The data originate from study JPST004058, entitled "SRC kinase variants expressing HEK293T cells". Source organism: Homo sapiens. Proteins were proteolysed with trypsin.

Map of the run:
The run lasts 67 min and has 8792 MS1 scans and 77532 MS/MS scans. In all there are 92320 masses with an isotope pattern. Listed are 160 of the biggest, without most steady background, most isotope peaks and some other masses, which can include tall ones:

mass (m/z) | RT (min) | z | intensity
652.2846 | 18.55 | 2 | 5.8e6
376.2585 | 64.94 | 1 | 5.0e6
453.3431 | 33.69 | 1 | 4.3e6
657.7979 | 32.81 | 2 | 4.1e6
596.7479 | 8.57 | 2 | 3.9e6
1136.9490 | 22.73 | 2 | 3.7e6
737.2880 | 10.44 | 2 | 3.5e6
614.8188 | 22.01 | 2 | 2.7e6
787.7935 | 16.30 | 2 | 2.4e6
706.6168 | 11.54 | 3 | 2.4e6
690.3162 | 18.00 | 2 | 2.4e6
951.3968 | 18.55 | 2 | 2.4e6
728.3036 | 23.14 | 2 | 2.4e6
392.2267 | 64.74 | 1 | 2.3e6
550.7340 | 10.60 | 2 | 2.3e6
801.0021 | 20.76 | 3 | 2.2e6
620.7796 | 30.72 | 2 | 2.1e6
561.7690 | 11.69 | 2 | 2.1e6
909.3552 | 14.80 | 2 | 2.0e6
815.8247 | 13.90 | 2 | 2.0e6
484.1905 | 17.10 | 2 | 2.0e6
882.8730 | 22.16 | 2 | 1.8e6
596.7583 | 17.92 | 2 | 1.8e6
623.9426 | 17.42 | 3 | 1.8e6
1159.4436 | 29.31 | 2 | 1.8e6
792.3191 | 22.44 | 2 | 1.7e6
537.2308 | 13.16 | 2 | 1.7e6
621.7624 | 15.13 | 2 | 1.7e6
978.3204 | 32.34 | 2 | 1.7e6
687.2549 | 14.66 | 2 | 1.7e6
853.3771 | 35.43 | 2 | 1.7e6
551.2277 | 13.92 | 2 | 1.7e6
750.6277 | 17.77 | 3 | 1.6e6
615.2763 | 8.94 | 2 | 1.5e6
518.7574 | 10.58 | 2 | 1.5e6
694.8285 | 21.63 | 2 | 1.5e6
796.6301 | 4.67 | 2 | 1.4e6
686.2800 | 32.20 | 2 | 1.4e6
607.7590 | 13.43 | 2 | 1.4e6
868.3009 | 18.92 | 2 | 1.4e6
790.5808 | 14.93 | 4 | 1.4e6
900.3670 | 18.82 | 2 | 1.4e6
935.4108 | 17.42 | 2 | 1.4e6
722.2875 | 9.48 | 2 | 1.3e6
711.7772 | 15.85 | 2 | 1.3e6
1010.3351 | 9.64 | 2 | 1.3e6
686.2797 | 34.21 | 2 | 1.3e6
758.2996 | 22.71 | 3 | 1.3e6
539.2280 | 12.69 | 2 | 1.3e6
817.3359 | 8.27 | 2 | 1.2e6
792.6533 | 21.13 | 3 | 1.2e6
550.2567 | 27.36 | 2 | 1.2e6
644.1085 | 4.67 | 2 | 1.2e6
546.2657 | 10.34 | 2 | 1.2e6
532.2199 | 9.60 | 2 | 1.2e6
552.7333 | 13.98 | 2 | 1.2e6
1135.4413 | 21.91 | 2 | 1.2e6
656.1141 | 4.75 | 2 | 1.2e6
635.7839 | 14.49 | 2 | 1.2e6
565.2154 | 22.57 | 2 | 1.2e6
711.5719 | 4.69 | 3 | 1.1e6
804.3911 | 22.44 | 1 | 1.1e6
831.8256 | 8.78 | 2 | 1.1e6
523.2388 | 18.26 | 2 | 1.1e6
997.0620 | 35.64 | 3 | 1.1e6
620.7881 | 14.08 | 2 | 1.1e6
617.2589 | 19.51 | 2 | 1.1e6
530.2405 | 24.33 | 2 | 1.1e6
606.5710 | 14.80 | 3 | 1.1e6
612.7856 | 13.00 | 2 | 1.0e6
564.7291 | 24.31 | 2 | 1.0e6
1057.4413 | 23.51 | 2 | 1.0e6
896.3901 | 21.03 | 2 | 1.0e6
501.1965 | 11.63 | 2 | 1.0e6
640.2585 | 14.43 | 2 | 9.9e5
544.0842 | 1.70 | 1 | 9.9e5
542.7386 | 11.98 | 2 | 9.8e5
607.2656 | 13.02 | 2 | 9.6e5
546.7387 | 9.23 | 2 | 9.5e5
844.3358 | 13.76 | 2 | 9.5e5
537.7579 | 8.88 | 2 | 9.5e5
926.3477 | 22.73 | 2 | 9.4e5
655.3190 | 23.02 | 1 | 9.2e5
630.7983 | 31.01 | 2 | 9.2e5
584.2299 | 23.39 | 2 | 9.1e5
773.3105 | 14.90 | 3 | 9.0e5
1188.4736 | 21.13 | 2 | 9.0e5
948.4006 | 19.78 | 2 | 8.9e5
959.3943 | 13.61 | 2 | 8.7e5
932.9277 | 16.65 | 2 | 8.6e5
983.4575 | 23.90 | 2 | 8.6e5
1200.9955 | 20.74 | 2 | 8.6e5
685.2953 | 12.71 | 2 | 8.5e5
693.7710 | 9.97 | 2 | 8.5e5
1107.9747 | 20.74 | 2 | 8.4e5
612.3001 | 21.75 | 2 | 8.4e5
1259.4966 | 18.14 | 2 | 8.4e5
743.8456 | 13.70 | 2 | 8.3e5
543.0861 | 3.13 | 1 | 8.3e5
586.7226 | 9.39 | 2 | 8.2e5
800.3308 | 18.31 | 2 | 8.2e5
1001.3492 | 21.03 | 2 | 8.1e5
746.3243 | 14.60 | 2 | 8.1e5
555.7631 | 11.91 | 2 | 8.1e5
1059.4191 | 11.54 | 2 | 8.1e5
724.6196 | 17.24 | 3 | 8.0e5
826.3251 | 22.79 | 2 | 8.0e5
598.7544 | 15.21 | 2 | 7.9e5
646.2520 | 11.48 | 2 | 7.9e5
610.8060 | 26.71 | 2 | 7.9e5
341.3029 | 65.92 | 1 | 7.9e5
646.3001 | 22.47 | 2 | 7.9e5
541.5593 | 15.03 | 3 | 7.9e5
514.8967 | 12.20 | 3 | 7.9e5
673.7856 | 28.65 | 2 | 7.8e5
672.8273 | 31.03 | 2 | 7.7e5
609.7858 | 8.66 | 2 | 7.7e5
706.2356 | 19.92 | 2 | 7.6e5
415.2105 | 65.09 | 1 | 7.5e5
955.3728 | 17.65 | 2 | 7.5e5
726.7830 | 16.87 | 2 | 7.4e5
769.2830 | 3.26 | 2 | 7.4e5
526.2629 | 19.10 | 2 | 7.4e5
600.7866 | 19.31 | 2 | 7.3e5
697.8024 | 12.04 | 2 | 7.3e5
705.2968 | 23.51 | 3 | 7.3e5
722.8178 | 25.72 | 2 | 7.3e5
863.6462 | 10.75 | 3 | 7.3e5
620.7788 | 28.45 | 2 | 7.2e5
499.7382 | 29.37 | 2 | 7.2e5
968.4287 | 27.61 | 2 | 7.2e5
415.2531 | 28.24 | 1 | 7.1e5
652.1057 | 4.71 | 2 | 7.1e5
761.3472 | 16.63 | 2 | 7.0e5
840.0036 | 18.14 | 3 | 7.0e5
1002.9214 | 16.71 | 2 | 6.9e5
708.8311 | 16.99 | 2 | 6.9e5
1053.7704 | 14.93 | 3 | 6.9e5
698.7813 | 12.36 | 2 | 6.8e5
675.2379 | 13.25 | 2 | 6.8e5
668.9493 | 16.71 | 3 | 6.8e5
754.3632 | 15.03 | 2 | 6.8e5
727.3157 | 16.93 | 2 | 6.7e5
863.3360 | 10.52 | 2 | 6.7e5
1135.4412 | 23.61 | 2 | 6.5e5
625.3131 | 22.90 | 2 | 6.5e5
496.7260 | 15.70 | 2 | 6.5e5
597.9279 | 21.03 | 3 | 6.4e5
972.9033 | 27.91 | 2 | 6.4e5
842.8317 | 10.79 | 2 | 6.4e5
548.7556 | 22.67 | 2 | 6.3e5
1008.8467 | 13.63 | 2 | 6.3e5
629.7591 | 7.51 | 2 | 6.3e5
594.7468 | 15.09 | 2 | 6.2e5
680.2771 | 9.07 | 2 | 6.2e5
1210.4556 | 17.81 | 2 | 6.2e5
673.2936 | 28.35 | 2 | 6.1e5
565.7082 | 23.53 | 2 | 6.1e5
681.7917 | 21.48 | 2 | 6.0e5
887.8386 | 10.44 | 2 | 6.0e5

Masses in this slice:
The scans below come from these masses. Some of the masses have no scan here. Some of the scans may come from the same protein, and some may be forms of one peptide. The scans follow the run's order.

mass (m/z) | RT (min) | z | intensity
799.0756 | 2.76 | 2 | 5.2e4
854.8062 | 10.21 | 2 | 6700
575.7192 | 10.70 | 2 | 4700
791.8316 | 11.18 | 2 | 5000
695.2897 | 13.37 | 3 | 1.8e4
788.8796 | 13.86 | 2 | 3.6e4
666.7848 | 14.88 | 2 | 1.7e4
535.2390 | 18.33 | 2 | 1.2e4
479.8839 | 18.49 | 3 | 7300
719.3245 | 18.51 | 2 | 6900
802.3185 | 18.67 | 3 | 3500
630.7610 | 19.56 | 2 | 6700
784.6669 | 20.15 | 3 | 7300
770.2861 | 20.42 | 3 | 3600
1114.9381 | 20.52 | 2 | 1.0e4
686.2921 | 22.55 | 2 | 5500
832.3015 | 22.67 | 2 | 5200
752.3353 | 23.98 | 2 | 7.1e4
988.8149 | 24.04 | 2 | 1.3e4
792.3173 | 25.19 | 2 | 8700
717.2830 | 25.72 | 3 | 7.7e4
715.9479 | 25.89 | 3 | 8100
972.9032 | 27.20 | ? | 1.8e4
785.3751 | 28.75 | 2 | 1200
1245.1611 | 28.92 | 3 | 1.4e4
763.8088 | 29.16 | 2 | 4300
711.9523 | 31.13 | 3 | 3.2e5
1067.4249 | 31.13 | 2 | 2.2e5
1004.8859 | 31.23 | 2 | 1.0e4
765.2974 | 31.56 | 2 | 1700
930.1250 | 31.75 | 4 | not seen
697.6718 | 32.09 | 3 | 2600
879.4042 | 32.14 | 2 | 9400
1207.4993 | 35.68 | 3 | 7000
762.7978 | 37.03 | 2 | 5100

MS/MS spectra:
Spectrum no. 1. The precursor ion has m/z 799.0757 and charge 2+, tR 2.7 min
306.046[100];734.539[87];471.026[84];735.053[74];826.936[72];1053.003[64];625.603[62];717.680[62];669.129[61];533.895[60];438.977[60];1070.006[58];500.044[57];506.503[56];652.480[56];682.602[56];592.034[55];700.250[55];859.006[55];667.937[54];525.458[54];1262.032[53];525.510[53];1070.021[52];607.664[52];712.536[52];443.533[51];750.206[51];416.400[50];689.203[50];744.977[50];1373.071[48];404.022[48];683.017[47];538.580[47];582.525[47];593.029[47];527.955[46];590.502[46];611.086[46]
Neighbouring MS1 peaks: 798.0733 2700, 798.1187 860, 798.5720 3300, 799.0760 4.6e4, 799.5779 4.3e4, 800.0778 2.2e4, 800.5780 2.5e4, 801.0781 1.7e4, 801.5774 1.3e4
Top hit: not identified

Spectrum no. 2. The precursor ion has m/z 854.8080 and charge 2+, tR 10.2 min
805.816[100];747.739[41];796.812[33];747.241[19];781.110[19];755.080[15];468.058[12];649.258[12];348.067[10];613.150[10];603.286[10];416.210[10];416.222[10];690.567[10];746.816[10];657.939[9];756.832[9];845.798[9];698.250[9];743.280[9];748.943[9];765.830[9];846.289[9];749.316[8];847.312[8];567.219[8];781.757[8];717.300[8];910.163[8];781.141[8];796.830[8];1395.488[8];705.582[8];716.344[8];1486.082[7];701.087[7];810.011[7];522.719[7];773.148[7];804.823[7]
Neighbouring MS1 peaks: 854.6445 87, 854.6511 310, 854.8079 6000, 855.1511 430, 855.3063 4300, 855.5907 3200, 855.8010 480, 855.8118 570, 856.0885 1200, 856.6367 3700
Top hit: SKPSS(+79.97)S(+79.97)EEDEGPGDK
Chance of being right: 45%
Competing matches: SKPS(+79.97)SS(+79.97)EEDEGPGDK (confidence 35%); SKPS(+79.97)S(+79.97)SEEDEGPGDK (confidence 5%)
Same sequence; the site is what is uncertain.
Protein: DNA repair protein complementing XP-C cells (XPC, Q01831)
Explained peaks under the best match: 416.21 y4; 522.72 y10-H3PO4++; 567.22 b5; 698.25 y13-H3PO4++; 717.30 y7; 747.24 y13++; 781.76 b14++; 805.82 p-H3PO4++; 845.80 p-H2O++; 846.29 p-NH3++; 1395.49 y13-H3PO4

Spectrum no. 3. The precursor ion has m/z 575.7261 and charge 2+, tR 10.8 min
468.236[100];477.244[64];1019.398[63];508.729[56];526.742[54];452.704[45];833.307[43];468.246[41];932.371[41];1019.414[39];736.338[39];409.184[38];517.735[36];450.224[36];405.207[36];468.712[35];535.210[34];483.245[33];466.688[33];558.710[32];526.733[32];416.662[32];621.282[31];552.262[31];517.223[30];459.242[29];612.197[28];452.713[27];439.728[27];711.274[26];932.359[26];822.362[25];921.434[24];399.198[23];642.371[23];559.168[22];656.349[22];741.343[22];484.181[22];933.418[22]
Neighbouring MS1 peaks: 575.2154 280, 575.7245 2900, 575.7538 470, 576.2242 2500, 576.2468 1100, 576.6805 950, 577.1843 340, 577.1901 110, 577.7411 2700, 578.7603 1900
Top hit: MSVNS(+79.97)GSSSSK
Chance of being right: 85%
Protein: Cohesin subunit SA-1 (STAG1, Q8WVM7)
Explained peaks: 466.69 y9++; 526.73 p-H3PO4++; 552.26 y6; 621.28 y7-H3PO4; 833.31 y8; 921.43 y10-H3PO4; 932.37 y9; 1019.40 y10

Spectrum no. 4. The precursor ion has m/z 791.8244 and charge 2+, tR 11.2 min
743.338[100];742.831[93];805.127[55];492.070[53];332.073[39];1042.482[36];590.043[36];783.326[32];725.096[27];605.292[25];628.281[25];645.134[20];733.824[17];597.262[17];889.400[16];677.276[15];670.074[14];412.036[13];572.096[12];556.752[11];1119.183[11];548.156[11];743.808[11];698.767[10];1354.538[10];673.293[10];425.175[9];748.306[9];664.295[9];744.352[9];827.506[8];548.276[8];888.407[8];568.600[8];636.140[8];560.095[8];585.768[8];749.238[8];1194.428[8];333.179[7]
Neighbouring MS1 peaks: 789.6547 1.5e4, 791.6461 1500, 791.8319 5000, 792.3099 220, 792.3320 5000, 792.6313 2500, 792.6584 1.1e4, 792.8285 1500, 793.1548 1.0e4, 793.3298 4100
Top hit: SAASGS(+79.97)PGPGEGSAGGEK
Chance of being right: 70%
Competing matches: SAAS(+79.97)GSPGPGEGSAGGEK (confidence 20%)
Same sequence; the site is what is uncertain.
Protein: Transcription intermediary factor 1-beta (TRIM28, Q13263)
Explained peaks under the best match: 333.18 y3; 548.28 y6; 597.26 b8-H3PO4; 605.29 y7; 628.28 y15-H3PO4++; 677.28 y15++; 742.83 p-H3PO4++; 743.34 p-H3PO4++ 13C; 748.31 y17++; 888.41 y10; 1042.48 y12

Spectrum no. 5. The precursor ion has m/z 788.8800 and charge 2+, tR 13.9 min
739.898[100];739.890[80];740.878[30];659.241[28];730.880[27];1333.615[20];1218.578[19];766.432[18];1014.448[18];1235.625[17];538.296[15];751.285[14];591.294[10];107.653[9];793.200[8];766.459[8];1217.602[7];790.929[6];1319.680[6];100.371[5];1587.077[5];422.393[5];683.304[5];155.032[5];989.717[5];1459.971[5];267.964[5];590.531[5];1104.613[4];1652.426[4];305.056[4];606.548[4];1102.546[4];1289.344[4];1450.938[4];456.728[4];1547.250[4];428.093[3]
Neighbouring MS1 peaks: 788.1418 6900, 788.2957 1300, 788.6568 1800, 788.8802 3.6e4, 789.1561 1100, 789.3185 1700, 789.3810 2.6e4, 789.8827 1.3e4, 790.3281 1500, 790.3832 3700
Top hit: RES(+79.97)LVHVPGYDPK
Chance of being right: 50%
Competing matches: RESLVHVPGY(+79.97)DPK (confidence 40%)
Same sequence; the site is what is uncertain.
Protein: Sodium-coupled monocarboxylate transporter 2 (SLC5A12, Q1EHB4)
Explained peaks under the best match: 456.73 y8++; 739.89 p-H3PO4++; 1218.58 b10; 1235.63 b11-H3PO4; 1333.62 b11

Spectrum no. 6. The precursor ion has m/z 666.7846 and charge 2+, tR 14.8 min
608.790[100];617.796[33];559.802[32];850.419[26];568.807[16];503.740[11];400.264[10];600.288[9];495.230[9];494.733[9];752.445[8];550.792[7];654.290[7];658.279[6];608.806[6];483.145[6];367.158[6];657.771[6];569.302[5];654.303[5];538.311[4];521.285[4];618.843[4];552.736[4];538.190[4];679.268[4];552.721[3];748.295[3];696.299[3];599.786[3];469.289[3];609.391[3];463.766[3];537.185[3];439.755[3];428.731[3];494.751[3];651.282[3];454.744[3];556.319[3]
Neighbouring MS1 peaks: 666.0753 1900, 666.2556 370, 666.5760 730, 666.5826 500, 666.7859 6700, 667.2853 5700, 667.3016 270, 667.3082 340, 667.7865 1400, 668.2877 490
Top hit: LDSS(+79.97)PVSS(+79.97)PRK
Chance of being right: 70%
Competing matches: LDS(+79.97)SPVSS(+79.97)PRK (confidence 15%); LDSS(+79.97)PVS(+79.97)SPRK (confidence 5%)
Same sequence; the site is what is uncertain.
Protein: Zinc finger C3H1 domain-containing protein (ZFC3H1, O60293)
Explained peaks under the best match: 400.26 y3; 469.29 y4-H3PO4; 483.15 b4; 503.74 y9-H3PO4++; 552.72 y9++; 556.32 y5-H3PO4; 617.80 p-H3PO4++; 654.30 y5; 657.77 p-H2O++; 658.28 p-NH3++; 679.27 b6; 748.30 b7-H2O; 752.45 y7-H3PO4; 850.42 y7

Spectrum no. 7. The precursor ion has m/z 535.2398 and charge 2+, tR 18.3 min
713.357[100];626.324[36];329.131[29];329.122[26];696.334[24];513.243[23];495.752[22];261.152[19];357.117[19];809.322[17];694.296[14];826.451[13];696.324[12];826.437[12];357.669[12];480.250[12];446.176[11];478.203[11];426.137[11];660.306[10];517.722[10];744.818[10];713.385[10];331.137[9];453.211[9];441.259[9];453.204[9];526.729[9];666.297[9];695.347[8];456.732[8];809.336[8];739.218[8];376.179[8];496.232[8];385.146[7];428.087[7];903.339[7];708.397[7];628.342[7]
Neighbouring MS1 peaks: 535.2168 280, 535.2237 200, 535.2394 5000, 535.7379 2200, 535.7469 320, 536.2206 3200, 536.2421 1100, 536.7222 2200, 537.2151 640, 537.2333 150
Top hit: Y(+79.97)LSLHDNK
Chance of being right: 99%
Protein: WD repeat-containing protein 82 (WDR82, Q6UXN9)
Explained peaks: 261.15 y2; 329.12 a2; 357.12 b2; 376.18 y3; 426.14 b3-H2O; 453.21 int(SLHD); 513.24 y4; 526.73 p-NH3++; 626.32 y5; 666.30 a5; 694.30 b5; 695.35 y6-H2O; 696.33 y6-NH3; 713.36 y6; 809.32 b6; 826.44 y7

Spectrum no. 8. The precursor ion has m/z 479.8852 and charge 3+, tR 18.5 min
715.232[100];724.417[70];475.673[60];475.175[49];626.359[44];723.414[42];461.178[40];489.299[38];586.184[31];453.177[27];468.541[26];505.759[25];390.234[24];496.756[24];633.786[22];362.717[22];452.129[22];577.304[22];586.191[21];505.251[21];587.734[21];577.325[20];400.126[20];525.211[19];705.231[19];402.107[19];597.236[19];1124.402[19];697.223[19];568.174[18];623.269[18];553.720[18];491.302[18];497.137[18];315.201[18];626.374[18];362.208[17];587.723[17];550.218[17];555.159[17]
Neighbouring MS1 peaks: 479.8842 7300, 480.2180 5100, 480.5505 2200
Top hit: PY(+79.97)SSAEPHVSGVK
Chance of being right: 99%
Protein: Transcription intermediary factor 1-beta (TRIM28, Q13263)
Explained peaks: 362.21 y7++; 390.23 y4; 400.13 a3; 475.18 b8++; 489.30 y5; 496.76 y10-H2O++; 497.14 b4-H2O; 505.76 y10++; 568.17 b5-H2O; 577.30 int(PHVSGV); 586.19 b5; 587.73 b11-H2O++; 626.36 y6; 697.22 b6-H2O; 715.23 b6; 723.41 y7

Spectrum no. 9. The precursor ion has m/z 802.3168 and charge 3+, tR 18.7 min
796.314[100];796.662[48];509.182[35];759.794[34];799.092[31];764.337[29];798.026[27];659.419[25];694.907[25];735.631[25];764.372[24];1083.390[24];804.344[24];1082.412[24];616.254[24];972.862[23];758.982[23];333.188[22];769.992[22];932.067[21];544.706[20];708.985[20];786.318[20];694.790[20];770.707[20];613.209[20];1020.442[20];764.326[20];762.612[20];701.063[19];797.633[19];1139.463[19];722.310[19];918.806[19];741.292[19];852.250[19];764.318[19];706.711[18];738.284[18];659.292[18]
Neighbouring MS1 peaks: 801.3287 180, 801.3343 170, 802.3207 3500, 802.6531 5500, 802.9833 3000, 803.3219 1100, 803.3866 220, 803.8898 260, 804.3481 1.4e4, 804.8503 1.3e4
Top hit: QLQEC(+57.02)RDEEEAS(+79.97)QEEMASR
Chance of being right: 90%
Protein: Sestrin-1 (SESN1, Q9Y6P5)
Explained peaks: 333.19 y3; 509.18 y8++; 544.71 y9++; 659.29 b5; 694.79 b11++; 722.31 y6; 738.28 y12++; 796.31 p-H2O+++; 1082.41 y17++

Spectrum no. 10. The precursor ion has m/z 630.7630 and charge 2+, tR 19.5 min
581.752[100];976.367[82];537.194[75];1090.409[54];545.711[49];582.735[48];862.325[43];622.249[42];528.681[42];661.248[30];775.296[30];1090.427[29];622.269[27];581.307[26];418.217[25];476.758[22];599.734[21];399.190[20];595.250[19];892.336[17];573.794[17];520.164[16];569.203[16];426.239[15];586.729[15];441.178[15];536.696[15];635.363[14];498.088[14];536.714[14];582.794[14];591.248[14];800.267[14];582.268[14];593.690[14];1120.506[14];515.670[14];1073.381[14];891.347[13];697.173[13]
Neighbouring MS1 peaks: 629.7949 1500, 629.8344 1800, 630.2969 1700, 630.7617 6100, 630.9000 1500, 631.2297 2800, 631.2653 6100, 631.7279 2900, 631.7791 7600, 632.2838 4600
Top hit: AVNNSNY(+79.97)GWR
Chance of being right: 99%
Protein: THO complex subunit 1 (THOC1, Q96FV9)
Explained peaks: 418.22 y3; 536.70 y8-H2O++; 537.19 y8-NH3++; 545.71 y8++; 582.27 b6-H2O; 586.73 y9-NH3++; 595.25 y9++; 622.25 p-NH3++; 661.25 y4; 775.30 y5; 862.33 y6; 976.37 y7; 1073.38 y8-NH3; 1090.41 y8

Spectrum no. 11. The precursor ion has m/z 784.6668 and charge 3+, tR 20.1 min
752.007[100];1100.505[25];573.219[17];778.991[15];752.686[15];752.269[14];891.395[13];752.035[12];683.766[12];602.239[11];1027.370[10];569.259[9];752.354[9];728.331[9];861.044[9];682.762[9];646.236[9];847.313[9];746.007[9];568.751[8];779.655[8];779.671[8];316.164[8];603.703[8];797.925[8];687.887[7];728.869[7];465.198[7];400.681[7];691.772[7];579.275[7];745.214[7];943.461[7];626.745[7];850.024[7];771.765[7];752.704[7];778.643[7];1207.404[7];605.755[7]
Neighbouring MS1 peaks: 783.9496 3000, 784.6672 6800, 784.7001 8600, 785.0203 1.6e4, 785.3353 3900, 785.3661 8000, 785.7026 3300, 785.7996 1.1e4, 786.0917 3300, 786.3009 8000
Top hit: ARPMEGSLEEPQETS(+79.97)HSGSDK
Chance of being right: 20%
Competing matches: ARPMEGSLEEPQETSHS(+79.97)GSDK (confidence 15%); ARPMEGSLEEPQETSHSGS(+79.97)DK (confidence 15%); ARPMEGSLEEPQET(+79.97)SHSGSDK (confidence 5%)
Same sequence; the site is what is uncertain.
Protein: Regulator of nonsense transcripts 3A (UPF3A, Q9H1J1), if the peptide is right
Explained peaks under the best match: 400.68 y8-H3PO4++; 465.20 y9-H3PO4++; 626.75 y11++; 682.76 y12-NH3++; 752.01 p-H3PO4+++; 778.99 p-NH3+++; 1027.37 y9; 1100.51 b10

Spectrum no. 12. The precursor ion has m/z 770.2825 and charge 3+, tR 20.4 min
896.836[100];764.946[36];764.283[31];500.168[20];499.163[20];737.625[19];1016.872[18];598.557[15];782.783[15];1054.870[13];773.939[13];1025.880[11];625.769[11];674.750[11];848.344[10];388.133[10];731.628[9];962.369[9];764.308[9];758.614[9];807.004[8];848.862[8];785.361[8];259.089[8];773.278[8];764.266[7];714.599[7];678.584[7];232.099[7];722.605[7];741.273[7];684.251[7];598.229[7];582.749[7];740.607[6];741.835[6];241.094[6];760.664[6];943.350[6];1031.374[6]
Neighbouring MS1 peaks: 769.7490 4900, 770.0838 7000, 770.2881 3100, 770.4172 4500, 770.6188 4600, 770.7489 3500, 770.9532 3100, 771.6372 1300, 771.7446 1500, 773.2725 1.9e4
Top hit: EEEEPMDTSS(+79.97)VTHT(+79.97)EHYK
Chance of being right: 10%
Competing matches: EEEEPMDTSSVTHT(+79.97)EHY(+79.97)K (confidence 10%); EEEEPMDTSS(+79.97)VTHTEHY(+79.97)K (confidence 10%); EEEEPMDTS(+79.97)SVTHT(+79.97)EHYK (confidence 10%)
Same sequence; the site is what is uncertain.
Protein: Heterogeneous nuclear ribonucleoprotein R (HNRNPR, O43390), if the peptide is right
Explained peaks under the best match: 259.09 b2; 388.13 b3; 499.16 b4-H2O; 625.77 y10-H3PO4++; 674.75 y10++; 684.25 y16+++; 737.63 p-H3PO4+++; 764.28 p-H2O+++; 782.78 y12++; 896.84 y14++; 943.35 b8-H2O; 1016.87 y16-H2O++; 1025.88 y16++

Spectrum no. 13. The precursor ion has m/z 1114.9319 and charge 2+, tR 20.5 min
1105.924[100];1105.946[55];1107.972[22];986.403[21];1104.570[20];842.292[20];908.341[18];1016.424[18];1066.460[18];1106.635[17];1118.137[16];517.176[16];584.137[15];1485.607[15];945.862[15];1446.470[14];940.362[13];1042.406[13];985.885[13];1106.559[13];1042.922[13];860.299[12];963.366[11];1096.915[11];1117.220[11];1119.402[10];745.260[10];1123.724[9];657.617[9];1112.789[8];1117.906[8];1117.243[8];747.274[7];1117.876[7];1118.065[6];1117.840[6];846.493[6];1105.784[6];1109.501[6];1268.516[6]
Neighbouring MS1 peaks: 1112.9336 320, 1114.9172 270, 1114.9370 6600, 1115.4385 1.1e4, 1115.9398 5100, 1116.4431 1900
Top hit: EEEEPMDTSSVTHT(+79.97)EHYK
Chance of being right: 25%
Competing matches: EEEEPMDTSSVT(+79.97)HTEHYK (confidence 25%); EEEEPMDTSS(+79.97)VTHTEHYK (confidence 15%); EEEEPMDTSSVTHTEHY(+79.97)K (confidence 10%)
Same sequence; the site is what is uncertain.
Protein: Heterogeneous nuclear ribonucleoprotein R (HNRNPR, O43390), if the peptide is right
Explained peaks under the best match: 517.18 b4; 745.26 b6; 842.29 b7-H2O; 860.30 b7; 985.89 y16++; 1105.92 p-H2O++; 1268.52 y10

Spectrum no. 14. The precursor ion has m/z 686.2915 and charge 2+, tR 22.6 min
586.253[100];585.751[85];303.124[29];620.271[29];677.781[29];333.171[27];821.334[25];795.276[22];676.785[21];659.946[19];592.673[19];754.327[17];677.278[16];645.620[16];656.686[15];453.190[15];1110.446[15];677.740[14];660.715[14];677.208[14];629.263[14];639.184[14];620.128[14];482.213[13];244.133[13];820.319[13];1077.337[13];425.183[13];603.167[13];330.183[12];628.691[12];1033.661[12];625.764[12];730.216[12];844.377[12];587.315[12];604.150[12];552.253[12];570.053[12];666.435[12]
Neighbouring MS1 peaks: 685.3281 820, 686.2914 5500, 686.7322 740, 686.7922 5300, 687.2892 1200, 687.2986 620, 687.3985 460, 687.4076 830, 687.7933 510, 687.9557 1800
Top hit: NSHNVY(+79.97)IMADK
Chance of being right: 99%
Protein: Green fluorescent protein (GFP, P42212, Aequorea victoria)
Explained peaks: 244.13 y2-H2O; 333.17 y3; 425.18 a4; 453.19 b4; 552.25 b5; 585.75 y9++; 586.25 y9++ 13C; 620.27 y10-H2O++; 629.26 y10++; 677.28 p-H2O++; 677.78 p-NH3++; 795.28 b6; 820.32 y6; 1110.45 b9

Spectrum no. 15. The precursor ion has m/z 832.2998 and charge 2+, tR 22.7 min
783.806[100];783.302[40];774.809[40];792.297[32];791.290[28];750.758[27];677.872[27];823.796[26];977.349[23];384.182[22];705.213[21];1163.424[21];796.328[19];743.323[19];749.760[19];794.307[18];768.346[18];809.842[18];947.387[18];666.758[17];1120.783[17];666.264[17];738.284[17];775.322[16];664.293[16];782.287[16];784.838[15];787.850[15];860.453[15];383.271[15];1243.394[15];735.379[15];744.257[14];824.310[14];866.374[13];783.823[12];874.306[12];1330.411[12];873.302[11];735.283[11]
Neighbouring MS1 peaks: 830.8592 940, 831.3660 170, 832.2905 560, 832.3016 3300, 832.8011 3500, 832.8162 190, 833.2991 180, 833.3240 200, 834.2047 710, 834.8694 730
Top hit: FSVS(+79.97)GEGEGDATY(+79.97)GK
Chance of being right: 90%
Competing matches: FSVS(+79.97)GEGEGDAT(+79.97)YGK (confidence 5%)
Same sequence; the site is what is uncertain.
Protein: Green fluorescent protein (GFP, P42212, Aequorea victoria)
Explained peaks under the best match: 666.26 y13-H3PO4++; 744.26 b7; 749.76 y14-H2O++; 775.32 b8-H3PO4; 783.30 p-H3PO4++; 791.29 y7; 823.80 p-NH3++; 873.30 b8; 874.31 b8 13C; 947.39 b10-H3PO4; 977.35 y9; 1163.42 y11; 1330.41 y12

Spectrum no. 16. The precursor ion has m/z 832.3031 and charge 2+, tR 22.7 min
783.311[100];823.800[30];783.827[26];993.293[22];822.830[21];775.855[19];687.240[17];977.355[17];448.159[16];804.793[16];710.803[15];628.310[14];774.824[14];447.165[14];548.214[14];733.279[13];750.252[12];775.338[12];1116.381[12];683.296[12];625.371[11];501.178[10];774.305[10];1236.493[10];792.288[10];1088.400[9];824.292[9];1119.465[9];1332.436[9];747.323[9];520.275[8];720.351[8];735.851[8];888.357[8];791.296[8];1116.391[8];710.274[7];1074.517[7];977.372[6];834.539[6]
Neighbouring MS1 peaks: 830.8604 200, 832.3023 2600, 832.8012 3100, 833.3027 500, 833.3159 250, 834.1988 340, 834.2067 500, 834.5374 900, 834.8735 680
Top hit: FSVS(+79.97)GEGEGDATY(+79.97)GK
Chance of being right: 50%
Competing matches: FS(+79.97)VSGEGEGDATY(+79.97)GK (confidence 40%)
Same sequence; the site is what is uncertain.
Protein: Green fluorescent protein (GFP, P42212, Aequorea victoria)
Explained peaks under the best match: 447.17 y3; 501.18 b4; 548.21 y4; 687.24 b6; 750.25 y14-NH3++; 775.34 b8-H3PO4; 783.31 p-H3PO4++; 791.30 y7; 823.80 p-NH3++; 977.36 y9; 1088.40 y10-H2O; 1116.39 b11; 1119.47 b12-H3PO4

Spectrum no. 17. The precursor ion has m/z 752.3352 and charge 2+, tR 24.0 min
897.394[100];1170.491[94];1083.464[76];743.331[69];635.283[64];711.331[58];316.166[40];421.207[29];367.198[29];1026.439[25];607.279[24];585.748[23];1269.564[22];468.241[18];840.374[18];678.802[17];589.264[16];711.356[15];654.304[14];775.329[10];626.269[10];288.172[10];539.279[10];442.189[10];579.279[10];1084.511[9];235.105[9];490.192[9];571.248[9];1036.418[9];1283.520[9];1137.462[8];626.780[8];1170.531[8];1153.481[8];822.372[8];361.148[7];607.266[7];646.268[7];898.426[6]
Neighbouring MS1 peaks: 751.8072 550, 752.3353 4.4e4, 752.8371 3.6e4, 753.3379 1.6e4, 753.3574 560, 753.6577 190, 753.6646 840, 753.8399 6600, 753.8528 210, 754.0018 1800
Top hit: FSVSGEGEGDATYGK
Chance of being right: 99%
Protein: Green fluorescent protein (GFP, P42212, Aequorea victoria)
Explained peaks: 235.11 b2; 316.17 b3-H2O; 367.20 y3; 421.21 b4; 468.24 y4; 539.28 y5; 579.28 a6; 585.75 y12++; 589.26 b6-H2O; 607.27 b6; 626.27 y13-H2O++; 626.78 y13-NH3++; 635.28 y13++; 654.30 y6; 678.80 y14++; 711.33 y7; 743.33 p-H2O++; 775.33 b8-H2O; 822.37 y8-H2O; 840.37 y8; 897.39 y9; 1026.44 y10; 1036.42 b11; 1083.46 y11; 1137.46 b12; 1153.48 y12-NH3; 1170.49 y12; 1269.56 y13

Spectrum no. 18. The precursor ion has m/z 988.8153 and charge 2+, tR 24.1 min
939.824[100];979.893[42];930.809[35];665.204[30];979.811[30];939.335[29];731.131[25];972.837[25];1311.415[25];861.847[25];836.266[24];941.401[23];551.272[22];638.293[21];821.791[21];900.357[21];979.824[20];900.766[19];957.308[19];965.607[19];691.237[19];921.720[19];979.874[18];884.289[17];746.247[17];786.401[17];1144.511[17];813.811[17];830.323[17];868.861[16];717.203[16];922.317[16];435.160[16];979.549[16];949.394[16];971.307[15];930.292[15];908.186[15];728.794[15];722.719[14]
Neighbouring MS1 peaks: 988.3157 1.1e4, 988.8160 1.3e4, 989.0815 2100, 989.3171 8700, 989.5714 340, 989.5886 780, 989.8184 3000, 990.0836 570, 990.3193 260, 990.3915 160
Top hit: no peptide assigned

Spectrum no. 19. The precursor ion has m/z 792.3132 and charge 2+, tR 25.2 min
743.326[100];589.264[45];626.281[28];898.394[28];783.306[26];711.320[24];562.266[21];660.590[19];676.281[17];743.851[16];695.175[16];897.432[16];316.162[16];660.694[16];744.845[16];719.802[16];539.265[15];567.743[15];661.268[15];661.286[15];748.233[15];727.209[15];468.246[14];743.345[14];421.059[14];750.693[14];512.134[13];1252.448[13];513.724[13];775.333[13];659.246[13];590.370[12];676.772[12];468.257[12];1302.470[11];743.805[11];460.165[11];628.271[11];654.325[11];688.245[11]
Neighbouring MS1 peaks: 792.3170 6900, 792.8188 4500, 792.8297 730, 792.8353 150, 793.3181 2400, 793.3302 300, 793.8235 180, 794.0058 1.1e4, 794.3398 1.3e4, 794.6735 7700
Top hit: FSVS(+79.97)GEGEGDATYGK
Chance of being right: 75%
Competing matches: FS(+79.97)VSGEGEGDATYGK (confidence 15%)
Same sequence; the site is what is uncertain.
Protein: Green fluorescent protein (GFP, P42212, Aequorea victoria)
Explained peaks under the best match: 316.16 b3-H2O; 468.25 y4; 513.72 y10++; 589.26 b6-H3PO4; 626.28 y13-H3PO4++; 711.32 y7; 743.33 p-H3PO4++; 775.33 b8-H3PO4; 783.31 p-H2O++

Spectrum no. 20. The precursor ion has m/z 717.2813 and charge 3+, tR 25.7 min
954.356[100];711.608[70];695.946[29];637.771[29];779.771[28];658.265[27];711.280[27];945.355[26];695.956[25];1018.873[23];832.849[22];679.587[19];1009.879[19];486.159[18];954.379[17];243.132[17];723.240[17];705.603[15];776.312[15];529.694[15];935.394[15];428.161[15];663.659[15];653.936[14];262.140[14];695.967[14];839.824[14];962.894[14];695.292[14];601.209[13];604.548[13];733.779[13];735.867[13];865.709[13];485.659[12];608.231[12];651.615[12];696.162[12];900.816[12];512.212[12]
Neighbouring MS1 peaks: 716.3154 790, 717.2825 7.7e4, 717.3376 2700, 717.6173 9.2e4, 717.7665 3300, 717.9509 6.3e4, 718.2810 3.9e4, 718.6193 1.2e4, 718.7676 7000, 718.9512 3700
Top hit: LEY(+79.97)NYNSHNVY(+79.97)IM(+15.99)ADK
Chance of being right: 70%
Competing matches: LEYNY(+79.97)NSHNVY(+79.97)IM(+15.99)ADK (confidence 10%)
Same sequence; the site is what is uncertain.
Protein: Green fluorescent protein (GFP, P42212, Aequorea victoria)
Explained peaks under the best match: 243.13 b2; 262.14 y2; 486.16 b3; 608.23 b9++; 679.59 y15+++; 695.95 p-CH4SO+++; 711.28 p-H2O+++; 711.61 p-NH3+++; 832.85 y13++; 900.82 b13-NH3++; 935.39 y7; 945.36 y14-H2O++; 954.36 y14++; 1009.88 y15-H2O++; 1018.87 y15++

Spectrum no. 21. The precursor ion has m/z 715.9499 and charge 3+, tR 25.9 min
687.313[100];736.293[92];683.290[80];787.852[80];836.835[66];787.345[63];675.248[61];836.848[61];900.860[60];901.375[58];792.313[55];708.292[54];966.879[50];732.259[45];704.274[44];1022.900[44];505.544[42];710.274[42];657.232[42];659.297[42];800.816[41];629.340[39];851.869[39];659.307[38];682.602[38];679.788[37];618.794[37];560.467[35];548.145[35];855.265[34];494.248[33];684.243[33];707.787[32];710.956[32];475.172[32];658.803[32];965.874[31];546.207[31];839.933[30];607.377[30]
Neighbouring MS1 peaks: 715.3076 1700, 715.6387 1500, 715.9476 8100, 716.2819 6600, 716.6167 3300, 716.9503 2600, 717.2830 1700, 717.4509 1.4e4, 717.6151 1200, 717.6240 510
Top hit: TDEEAEGPYS(+79.97)DNEMLTHK
Chance of being right: 75%
Competing matches: TDEEAEGPYSDNEMLT(+79.97)HK (confidence 5%); TDEEAEGPY(+79.97)SDNEMLTHK (confidence 5%)
Same sequence; the site is what is uncertain.
Protein: Receptor expression-enhancing protein 3 (REEP3, Q6NUK4)
Explained peaks under the best match: 475.17 b4; 546.21 b5; 629.34 y5; 657.23 b6-H2O; 658.80 y11-H3PO4++; 659.31 y11-H3PO4++ 13C; 675.25 b6; 683.29 p-H3PO4+++; 687.31 y12-H3PO4++; 704.27 a7; 707.79 y11++; 708.29 y11++ 13C; 710.27 p-NH3+++; 732.26 b7; 736.29 y12++; 787.35 y14-H3PO4++; 787.85 y14-H3PO4++ 13C; 792.31 y13-NH3++; 800.82 y13++; 851.87 y15-H3PO4++; 900.86 y15++; 1022.90 y17++

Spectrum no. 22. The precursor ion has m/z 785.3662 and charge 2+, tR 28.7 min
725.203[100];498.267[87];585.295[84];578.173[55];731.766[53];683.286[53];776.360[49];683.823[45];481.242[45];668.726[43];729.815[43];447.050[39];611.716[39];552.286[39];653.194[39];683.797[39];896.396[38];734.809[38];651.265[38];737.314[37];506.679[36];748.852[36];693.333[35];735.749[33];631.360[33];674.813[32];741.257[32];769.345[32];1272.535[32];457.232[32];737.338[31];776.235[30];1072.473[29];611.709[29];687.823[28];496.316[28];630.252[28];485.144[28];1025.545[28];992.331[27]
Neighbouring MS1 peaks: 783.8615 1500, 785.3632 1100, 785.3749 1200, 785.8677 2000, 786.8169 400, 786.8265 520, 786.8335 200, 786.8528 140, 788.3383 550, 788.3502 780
Top hit: GQLGTY(+79.97)TIASPPER
Chance of being right: 35%
Competing matches: GQLGTYT(+79.97)IASPPER (confidence 10%); GQLGT(+79.97)YTIASPPER (confidence 10%)
Same sequence; the site is what is uncertain.
Protein: Dedicator of cytokinesis protein 7 (DOCK7, Q96N67), if the peptide is right
Explained peaks under the best match: 457.23 b5; 481.24 y4-NH3; 498.27 y4; 585.30 y5; 683.82 y12-H2O++; 776.36 p-H2O++; 896.40 b8-H2O; 1072.47 b10

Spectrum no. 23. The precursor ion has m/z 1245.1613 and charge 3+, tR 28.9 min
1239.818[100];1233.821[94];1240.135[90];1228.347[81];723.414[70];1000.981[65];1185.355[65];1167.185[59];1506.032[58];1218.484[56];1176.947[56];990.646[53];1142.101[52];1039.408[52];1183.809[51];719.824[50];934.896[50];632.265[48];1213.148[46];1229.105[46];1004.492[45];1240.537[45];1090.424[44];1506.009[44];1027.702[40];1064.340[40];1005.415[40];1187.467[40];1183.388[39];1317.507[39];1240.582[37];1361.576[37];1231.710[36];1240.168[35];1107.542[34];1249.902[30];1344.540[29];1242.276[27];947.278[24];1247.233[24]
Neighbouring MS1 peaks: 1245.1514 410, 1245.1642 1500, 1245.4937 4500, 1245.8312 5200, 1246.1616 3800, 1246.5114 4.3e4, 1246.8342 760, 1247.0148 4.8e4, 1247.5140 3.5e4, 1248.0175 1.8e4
Top hit: QGSGSSQPM(+15.99)EVQEGY(+79.97)GFGSGDDPY(+79.97)SSAEPHVSGVK
Chance of being right: 30%
Competing matches: QGSGSSQPM(+15.99)EVQEGY(+79.97)GFGSGDDPYSS(+79.97)AEPHVSGVK (confidence 5%)
Same sequence; the site is what is uncertain.
Protein: Transcription intermediary factor 1-beta (TRIM28, Q13263), if the peptide is right
Explained peaks under the best match: 632.27 b7; 723.41 y7; 934.90 y18++; 1344.54 b13-NH3; 1361.58 b13

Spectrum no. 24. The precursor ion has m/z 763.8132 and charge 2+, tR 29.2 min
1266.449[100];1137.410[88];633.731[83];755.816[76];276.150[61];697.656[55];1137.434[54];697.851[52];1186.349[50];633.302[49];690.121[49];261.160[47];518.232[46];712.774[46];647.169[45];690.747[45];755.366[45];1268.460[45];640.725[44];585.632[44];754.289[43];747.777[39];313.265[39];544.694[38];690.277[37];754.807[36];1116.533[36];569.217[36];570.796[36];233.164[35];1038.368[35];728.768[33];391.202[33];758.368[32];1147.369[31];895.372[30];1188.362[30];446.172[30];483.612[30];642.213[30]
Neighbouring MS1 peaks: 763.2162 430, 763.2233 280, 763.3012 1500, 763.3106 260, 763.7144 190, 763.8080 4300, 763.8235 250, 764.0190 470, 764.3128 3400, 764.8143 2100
Top hit: FLETY(+79.97)C(+57.02)VEEEK
Chance of being right: 75%
Competing matches: FLET(+79.97)YC(+57.02)VEEEK (confidence 20%)
Same sequence; the site is what is uncertain.
Protein: Regulator of nonsense transcripts 3A (UPF3A, Q9H1J1)
Explained peaks under the best match: 233.16 a2; 261.16 b2; 276.15 y2; 569.22 y8++; 633.30 y5; 633.73 y9++; 690.28 y10++; 754.81 p-H2O++; 1137.41 y8; 1266.45 y9

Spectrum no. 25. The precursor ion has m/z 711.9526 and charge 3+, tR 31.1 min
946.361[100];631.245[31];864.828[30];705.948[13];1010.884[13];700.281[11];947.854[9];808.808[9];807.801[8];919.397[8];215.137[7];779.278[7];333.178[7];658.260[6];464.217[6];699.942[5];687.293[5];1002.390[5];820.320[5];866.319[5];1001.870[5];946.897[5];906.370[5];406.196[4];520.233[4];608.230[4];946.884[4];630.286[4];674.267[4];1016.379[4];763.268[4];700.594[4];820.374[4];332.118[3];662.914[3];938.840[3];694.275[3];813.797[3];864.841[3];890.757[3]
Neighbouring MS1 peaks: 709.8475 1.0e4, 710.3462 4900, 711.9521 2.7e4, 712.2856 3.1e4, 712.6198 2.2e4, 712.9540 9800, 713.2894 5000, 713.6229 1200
Top hit: LEYNY(+79.97)NSHNVY(+79.97)IMADK
Chance of being right: 99%
Protein: Green fluorescent protein (GFP, P42212, Aequorea victoria)
Explained peaks: 215.14 a2; 333.18 y3; 406.20 b3; 464.22 y4; 520.23 b4; 608.23 b9++; 631.25 y14+++; 705.95 p-H2O+++; 763.27 b5; 779.28 b11++; 807.80 y12++; 820.32 y6; 864.83 y13++; 919.40 y7; 946.36 y14++; 1001.87 y15-H2O++; 1010.88 y15++

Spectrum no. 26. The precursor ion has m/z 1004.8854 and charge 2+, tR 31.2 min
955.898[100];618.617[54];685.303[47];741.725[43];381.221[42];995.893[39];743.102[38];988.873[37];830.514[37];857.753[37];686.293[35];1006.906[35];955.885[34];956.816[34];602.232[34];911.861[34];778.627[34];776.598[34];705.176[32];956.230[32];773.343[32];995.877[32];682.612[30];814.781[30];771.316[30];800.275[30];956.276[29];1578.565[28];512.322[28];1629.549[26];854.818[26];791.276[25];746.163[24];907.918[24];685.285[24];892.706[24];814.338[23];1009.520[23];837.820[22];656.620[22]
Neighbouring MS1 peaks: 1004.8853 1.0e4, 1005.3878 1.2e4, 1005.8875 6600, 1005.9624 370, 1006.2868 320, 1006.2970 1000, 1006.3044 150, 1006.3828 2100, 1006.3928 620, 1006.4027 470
Top hit: WNSPAEEGSS(+79.97)DC(+57.02)EVFSK
Chance of being right: 45%
Competing matches: WNSPAEEGS(+79.97)SDC(+57.02)EVFSK (confidence 35%); WNSPAEEGSSDC(+57.02)EVFS(+79.97)K (confidence 5%)
Same sequence; the site is what is uncertain.
Protein: Heat shock 70 kDa protein 4 (HSPA4, P34932)
Explained peaks under the best match: 381.22 y3; 685.30 b6; 814.34 b7; 854.82 y15++; 911.86 y16++; 955.90 p-H3PO4++; 995.88 p-H2O++

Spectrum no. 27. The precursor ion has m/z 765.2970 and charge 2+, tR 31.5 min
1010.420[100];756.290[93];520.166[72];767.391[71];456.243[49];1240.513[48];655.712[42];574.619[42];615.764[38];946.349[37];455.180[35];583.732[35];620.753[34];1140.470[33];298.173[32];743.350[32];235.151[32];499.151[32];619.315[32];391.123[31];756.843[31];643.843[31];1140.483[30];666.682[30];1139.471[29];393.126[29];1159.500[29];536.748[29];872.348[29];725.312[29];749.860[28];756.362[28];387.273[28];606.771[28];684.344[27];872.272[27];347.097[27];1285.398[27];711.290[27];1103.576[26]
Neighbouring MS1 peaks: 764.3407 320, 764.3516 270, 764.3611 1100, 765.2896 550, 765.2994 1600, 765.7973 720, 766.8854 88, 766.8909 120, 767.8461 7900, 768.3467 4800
Top hit: C(+57.02)ETEY(+79.97)AFSLDSK
Chance of being right: 90%
Protein: Protein TASOR 2 (TASOR2, Q5VWN6)
Explained peaks: 391.12 b3; 520.17 b4; 620.75 y10++; 756.29 p-H2O++; 767.39 y7; 1010.42 y8; 1139.47 y9; 1140.47 y9 13C; 1140.48 y9 13C; 1240.51 y10

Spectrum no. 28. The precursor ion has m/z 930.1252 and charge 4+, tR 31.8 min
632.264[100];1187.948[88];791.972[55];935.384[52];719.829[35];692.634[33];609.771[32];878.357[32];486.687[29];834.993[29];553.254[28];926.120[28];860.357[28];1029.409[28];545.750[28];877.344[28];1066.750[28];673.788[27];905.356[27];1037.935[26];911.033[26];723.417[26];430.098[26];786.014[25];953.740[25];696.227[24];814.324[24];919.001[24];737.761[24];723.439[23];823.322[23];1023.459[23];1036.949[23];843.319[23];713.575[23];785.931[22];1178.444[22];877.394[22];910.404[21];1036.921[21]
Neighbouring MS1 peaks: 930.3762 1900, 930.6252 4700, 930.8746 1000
Top hit: QGSGSSQPMEVQEGY(+79.97)GFGSGDDPY(+79.97)SSAEPHVSGVK
Chance of being right: 35%
Competing matches: QGSGSSQPMEVQEGY(+79.97)GFGSGDDPYSS(+79.97)AEPHVSGVK (confidence 5%)
Same sequence; the site is what is uncertain.
Protein: Transcription intermediary factor 1-beta (TRIM28, Q13263), if the peptide is right
Explained peaks under the best match: 430.10 int(EGY(+79.97)); 632.26 b7; 723.42 y7; 860.36 b9; 877.34 y24+++; 1029.41 y28+++; 1036.92 y20++; 1178.44 y22-NH3++

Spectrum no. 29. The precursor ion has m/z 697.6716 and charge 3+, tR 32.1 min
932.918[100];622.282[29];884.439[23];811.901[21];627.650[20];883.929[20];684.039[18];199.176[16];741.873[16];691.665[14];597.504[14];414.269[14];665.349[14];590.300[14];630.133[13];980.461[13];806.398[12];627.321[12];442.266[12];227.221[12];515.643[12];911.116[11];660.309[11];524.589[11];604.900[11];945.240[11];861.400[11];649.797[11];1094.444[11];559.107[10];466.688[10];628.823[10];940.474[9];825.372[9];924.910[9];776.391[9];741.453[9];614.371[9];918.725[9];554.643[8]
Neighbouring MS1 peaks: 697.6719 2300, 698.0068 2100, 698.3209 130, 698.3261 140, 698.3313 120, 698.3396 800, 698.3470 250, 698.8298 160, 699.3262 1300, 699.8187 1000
Top hit: ILGSAS(+79.97)PEEEQEKPILDR
Chance of being right: 90%
Protein: SUZ RNA-binding domain-containing (SZRD1, Q7Z422)
Explained peaks: 414.27 a5; 442.27 b5; 622.28 y16+++; 628.82 y10++; 691.67 p-H2O+++; 741.45 y6; 741.87 y12++; 776.39 y13-H3PO4++; 811.90 y14-H3PO4++; 825.37 y13++; 883.93 y16-H3PO4++; 884.44 y16-H3PO4++ 13C; 932.92 y16++; 940.47 y17-H3PO4++; 980.46 y17-H2O++

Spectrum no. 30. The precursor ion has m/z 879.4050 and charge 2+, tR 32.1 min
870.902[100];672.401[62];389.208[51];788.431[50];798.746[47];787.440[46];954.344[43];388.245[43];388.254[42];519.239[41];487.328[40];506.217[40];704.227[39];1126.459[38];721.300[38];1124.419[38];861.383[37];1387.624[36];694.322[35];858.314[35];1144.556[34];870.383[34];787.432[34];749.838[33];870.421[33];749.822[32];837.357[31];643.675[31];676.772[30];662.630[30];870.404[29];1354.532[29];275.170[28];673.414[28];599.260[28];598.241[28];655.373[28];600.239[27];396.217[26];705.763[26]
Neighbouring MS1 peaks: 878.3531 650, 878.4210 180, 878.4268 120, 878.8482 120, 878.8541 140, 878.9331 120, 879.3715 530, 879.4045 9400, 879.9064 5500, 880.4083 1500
Top hit: QLEEDLY(+79.97)DGQVLQK
Chance of being right: 90%
Protein: Beta-parvin (PARVB, Q9HBI1)
Explained peaks: 275.17 y2; 388.25 y3; 487.33 y4; 598.24 b5-NH3; 655.37 y6-NH3; 672.40 y6; 694.32 y11++; 749.82 y12-H2O++; 787.43 y7; 870.40 p-H2O++; 870.90 p-NH3++; 954.34 b7-NH3; 1387.62 y11

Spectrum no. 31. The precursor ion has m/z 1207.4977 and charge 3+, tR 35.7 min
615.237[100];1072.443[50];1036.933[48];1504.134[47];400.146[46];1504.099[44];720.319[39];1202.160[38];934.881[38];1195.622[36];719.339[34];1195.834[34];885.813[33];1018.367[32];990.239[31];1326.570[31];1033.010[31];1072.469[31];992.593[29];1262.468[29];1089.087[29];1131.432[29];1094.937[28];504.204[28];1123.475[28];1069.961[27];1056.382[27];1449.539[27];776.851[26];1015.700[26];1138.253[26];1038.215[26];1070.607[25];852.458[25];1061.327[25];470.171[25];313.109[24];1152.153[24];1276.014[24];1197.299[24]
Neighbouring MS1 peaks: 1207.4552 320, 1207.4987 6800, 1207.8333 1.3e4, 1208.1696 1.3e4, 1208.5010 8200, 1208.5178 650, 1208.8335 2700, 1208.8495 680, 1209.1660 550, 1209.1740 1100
Top hit: (-17.03)-QGSGSSQPMEVQEGYGFGSGDDPY(+79.97)SSAEPHVSGVK
Chance of being right: 50%
Protein: Transcription intermediary factor 1-beta (TRIM28, Q13263), if the peptide is right
Explained peaks: 400.15 b5; 615.24 b7; 852.46 y8; 934.88 y18++; 1036.93 y20++

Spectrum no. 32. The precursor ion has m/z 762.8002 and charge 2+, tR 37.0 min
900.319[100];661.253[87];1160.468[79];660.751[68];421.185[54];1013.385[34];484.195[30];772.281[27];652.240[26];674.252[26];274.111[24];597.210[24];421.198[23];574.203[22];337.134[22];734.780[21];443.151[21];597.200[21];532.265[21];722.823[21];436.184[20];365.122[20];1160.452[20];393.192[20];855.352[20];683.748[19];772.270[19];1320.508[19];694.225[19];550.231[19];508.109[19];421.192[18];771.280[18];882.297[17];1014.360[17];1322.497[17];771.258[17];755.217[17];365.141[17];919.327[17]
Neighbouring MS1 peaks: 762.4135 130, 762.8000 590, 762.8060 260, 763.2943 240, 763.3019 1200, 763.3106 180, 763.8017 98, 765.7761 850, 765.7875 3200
Top hit: GFC(+57.02)FLEY(+79.97)EDHK
Chance of being right: 99%
Protein: Heterogeneous nuclear ribonucleoprotein R (HNRNPR, O43390) (or a close relative)
Explained peaks: 337.13 a3; 365.12 b3; 421.19 int(C(+57.02)FL); 550.23 int(C(+57.02)FLE); 652.24 y9-NH3++; 660.75 y9++; 661.25 y9++ 13C; 771.28 y5; 882.30 y6-H2O; 900.32 y6; 1013.39 y7; 1160.47 y8; 1320.51 y9

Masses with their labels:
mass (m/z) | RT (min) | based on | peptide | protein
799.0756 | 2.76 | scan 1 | unassigned | -
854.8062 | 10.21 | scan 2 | SKPSS(+79.97)S(+79.97)EEDEGPGDK (site uncertain) | XPC
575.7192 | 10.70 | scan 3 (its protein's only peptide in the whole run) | MSVNS(+79.97)GSSSSK | STAG1 (rests on one peptide)
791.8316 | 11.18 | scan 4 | SAASGS(+79.97)PGPGEGSAGGEK (site uncertain) | TRIM28
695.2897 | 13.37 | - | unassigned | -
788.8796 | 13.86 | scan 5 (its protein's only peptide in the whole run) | RES(+79.97)LVHVPGYDPK (site uncertain) | SLC5A12 (rests on one peptide)
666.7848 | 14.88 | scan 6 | LDSS(+79.97)PVSS(+79.97)PRK (site uncertain) | ZFC3H1
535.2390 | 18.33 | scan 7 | Y(+79.97)LSLHDNK | WDR82
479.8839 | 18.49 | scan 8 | PY(+79.97)SSAEPHVSGVK | TRIM28
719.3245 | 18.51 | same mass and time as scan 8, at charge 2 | PY(+79.97)SSAEPHVSGVK | TRIM28
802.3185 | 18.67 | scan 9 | QLQEC(+57.02)RDEEEAS(+79.97)QEEMASR | SESN1
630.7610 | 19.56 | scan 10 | AVNNSNY(+79.97)GWR | THOC1
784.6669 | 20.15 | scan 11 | ARPMEGSLEEPQETS(+79.97)HSGSDK (only a guess) | UPF3A, if the peptide is right
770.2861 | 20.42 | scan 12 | EEEEPMDTSS(+79.97)VTHT(+79.97)EHYK (only a guess) | HNRNPR, if the peptide is right
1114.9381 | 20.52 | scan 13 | EEEEPMDTSSVTHT(+79.97)EHYK (only a guess) | HNRNPR, if the peptide is right
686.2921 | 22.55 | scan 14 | NSHNVY(+79.97)IMADK | GFP
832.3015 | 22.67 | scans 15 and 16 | FSVS(+79.97)GEGEGDATY(+79.97)GK (site uncertain) | GFP
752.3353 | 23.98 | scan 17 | FSVSGEGEGDATYGK | GFP
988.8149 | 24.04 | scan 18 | unassigned | -
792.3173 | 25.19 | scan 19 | FSVS(+79.97)GEGEGDATYGK (site uncertain) | GFP
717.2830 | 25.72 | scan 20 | LEY(+79.97)NYNSHNVY(+79.97)IM(+15.99)ADK (site uncertain) | GFP
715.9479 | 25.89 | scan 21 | TDEEAEGPYS(+79.97)DNEMLTHK (site uncertain) | REEP3
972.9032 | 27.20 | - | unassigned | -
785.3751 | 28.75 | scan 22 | GQLGTY(+79.97)TIASPPER (only a guess) | DOCK7, if the peptide is right
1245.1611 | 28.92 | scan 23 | QGSGSSQPM(+15.99)EVQEGY(+79.97)GFGSGDDPY(+79.97)SSAEPHVSGVK (only a guess) | TRIM28, if the peptide is right
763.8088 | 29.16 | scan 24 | FLETY(+79.97)C(+57.02)VEEEK (site uncertain) | UPF3A
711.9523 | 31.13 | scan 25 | LEYNY(+79.97)NSHNVY(+79.97)IMADK | GFP
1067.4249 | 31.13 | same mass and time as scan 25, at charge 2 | LEYNY(+79.97)NSHNVY(+79.97)IMADK | GFP
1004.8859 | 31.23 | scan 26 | WNSPAEEGSS(+79.97)DC(+57.02)EVFSK (site uncertain) | HSPA4
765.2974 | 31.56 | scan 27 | C(+57.02)ETEY(+79.97)AFSLDSK | TASOR2
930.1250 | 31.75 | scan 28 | QGSGSSQPMEVQEGY(+79.97)GFGSGDDPY(+79.97)SSAEPHVSGVK (only a guess) | TRIM28, if the peptide is right
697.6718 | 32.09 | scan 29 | ILGSAS(+79.97)PEEEQEKPILDR | SZRD1
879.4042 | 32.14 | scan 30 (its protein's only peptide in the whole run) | QLEEDLY(+79.97)DGQVLQK | PARVB (rests on one peptide)
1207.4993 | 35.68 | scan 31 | (-17.03)-QGSGSSQPMEVQEGYGFGSGDDPY(+79.97)SSAEPHVSGVK (uncertain) | TRIM28, if the peptide is right
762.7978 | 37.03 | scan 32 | GFC(+57.02)FLEY(+79.97)EDHK | HNRNPR (or a close relative)

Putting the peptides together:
- Scans 4 and 8: 2 peptides of Transcription intermediary factor 1-beta (TRIM28, Q13263). These scans cover residues 14-31 and 457-469 of its 835 residues. Scans 23, 28 and 31 may belong here too.
- Scans 14, 15, 16, 17, 19, 20 and 25: 3 peptides of Green fluorescent protein (GFP, P42212, Aequorea victoria). These scans cover residues 27-41 and 141-156 of its 238 residues.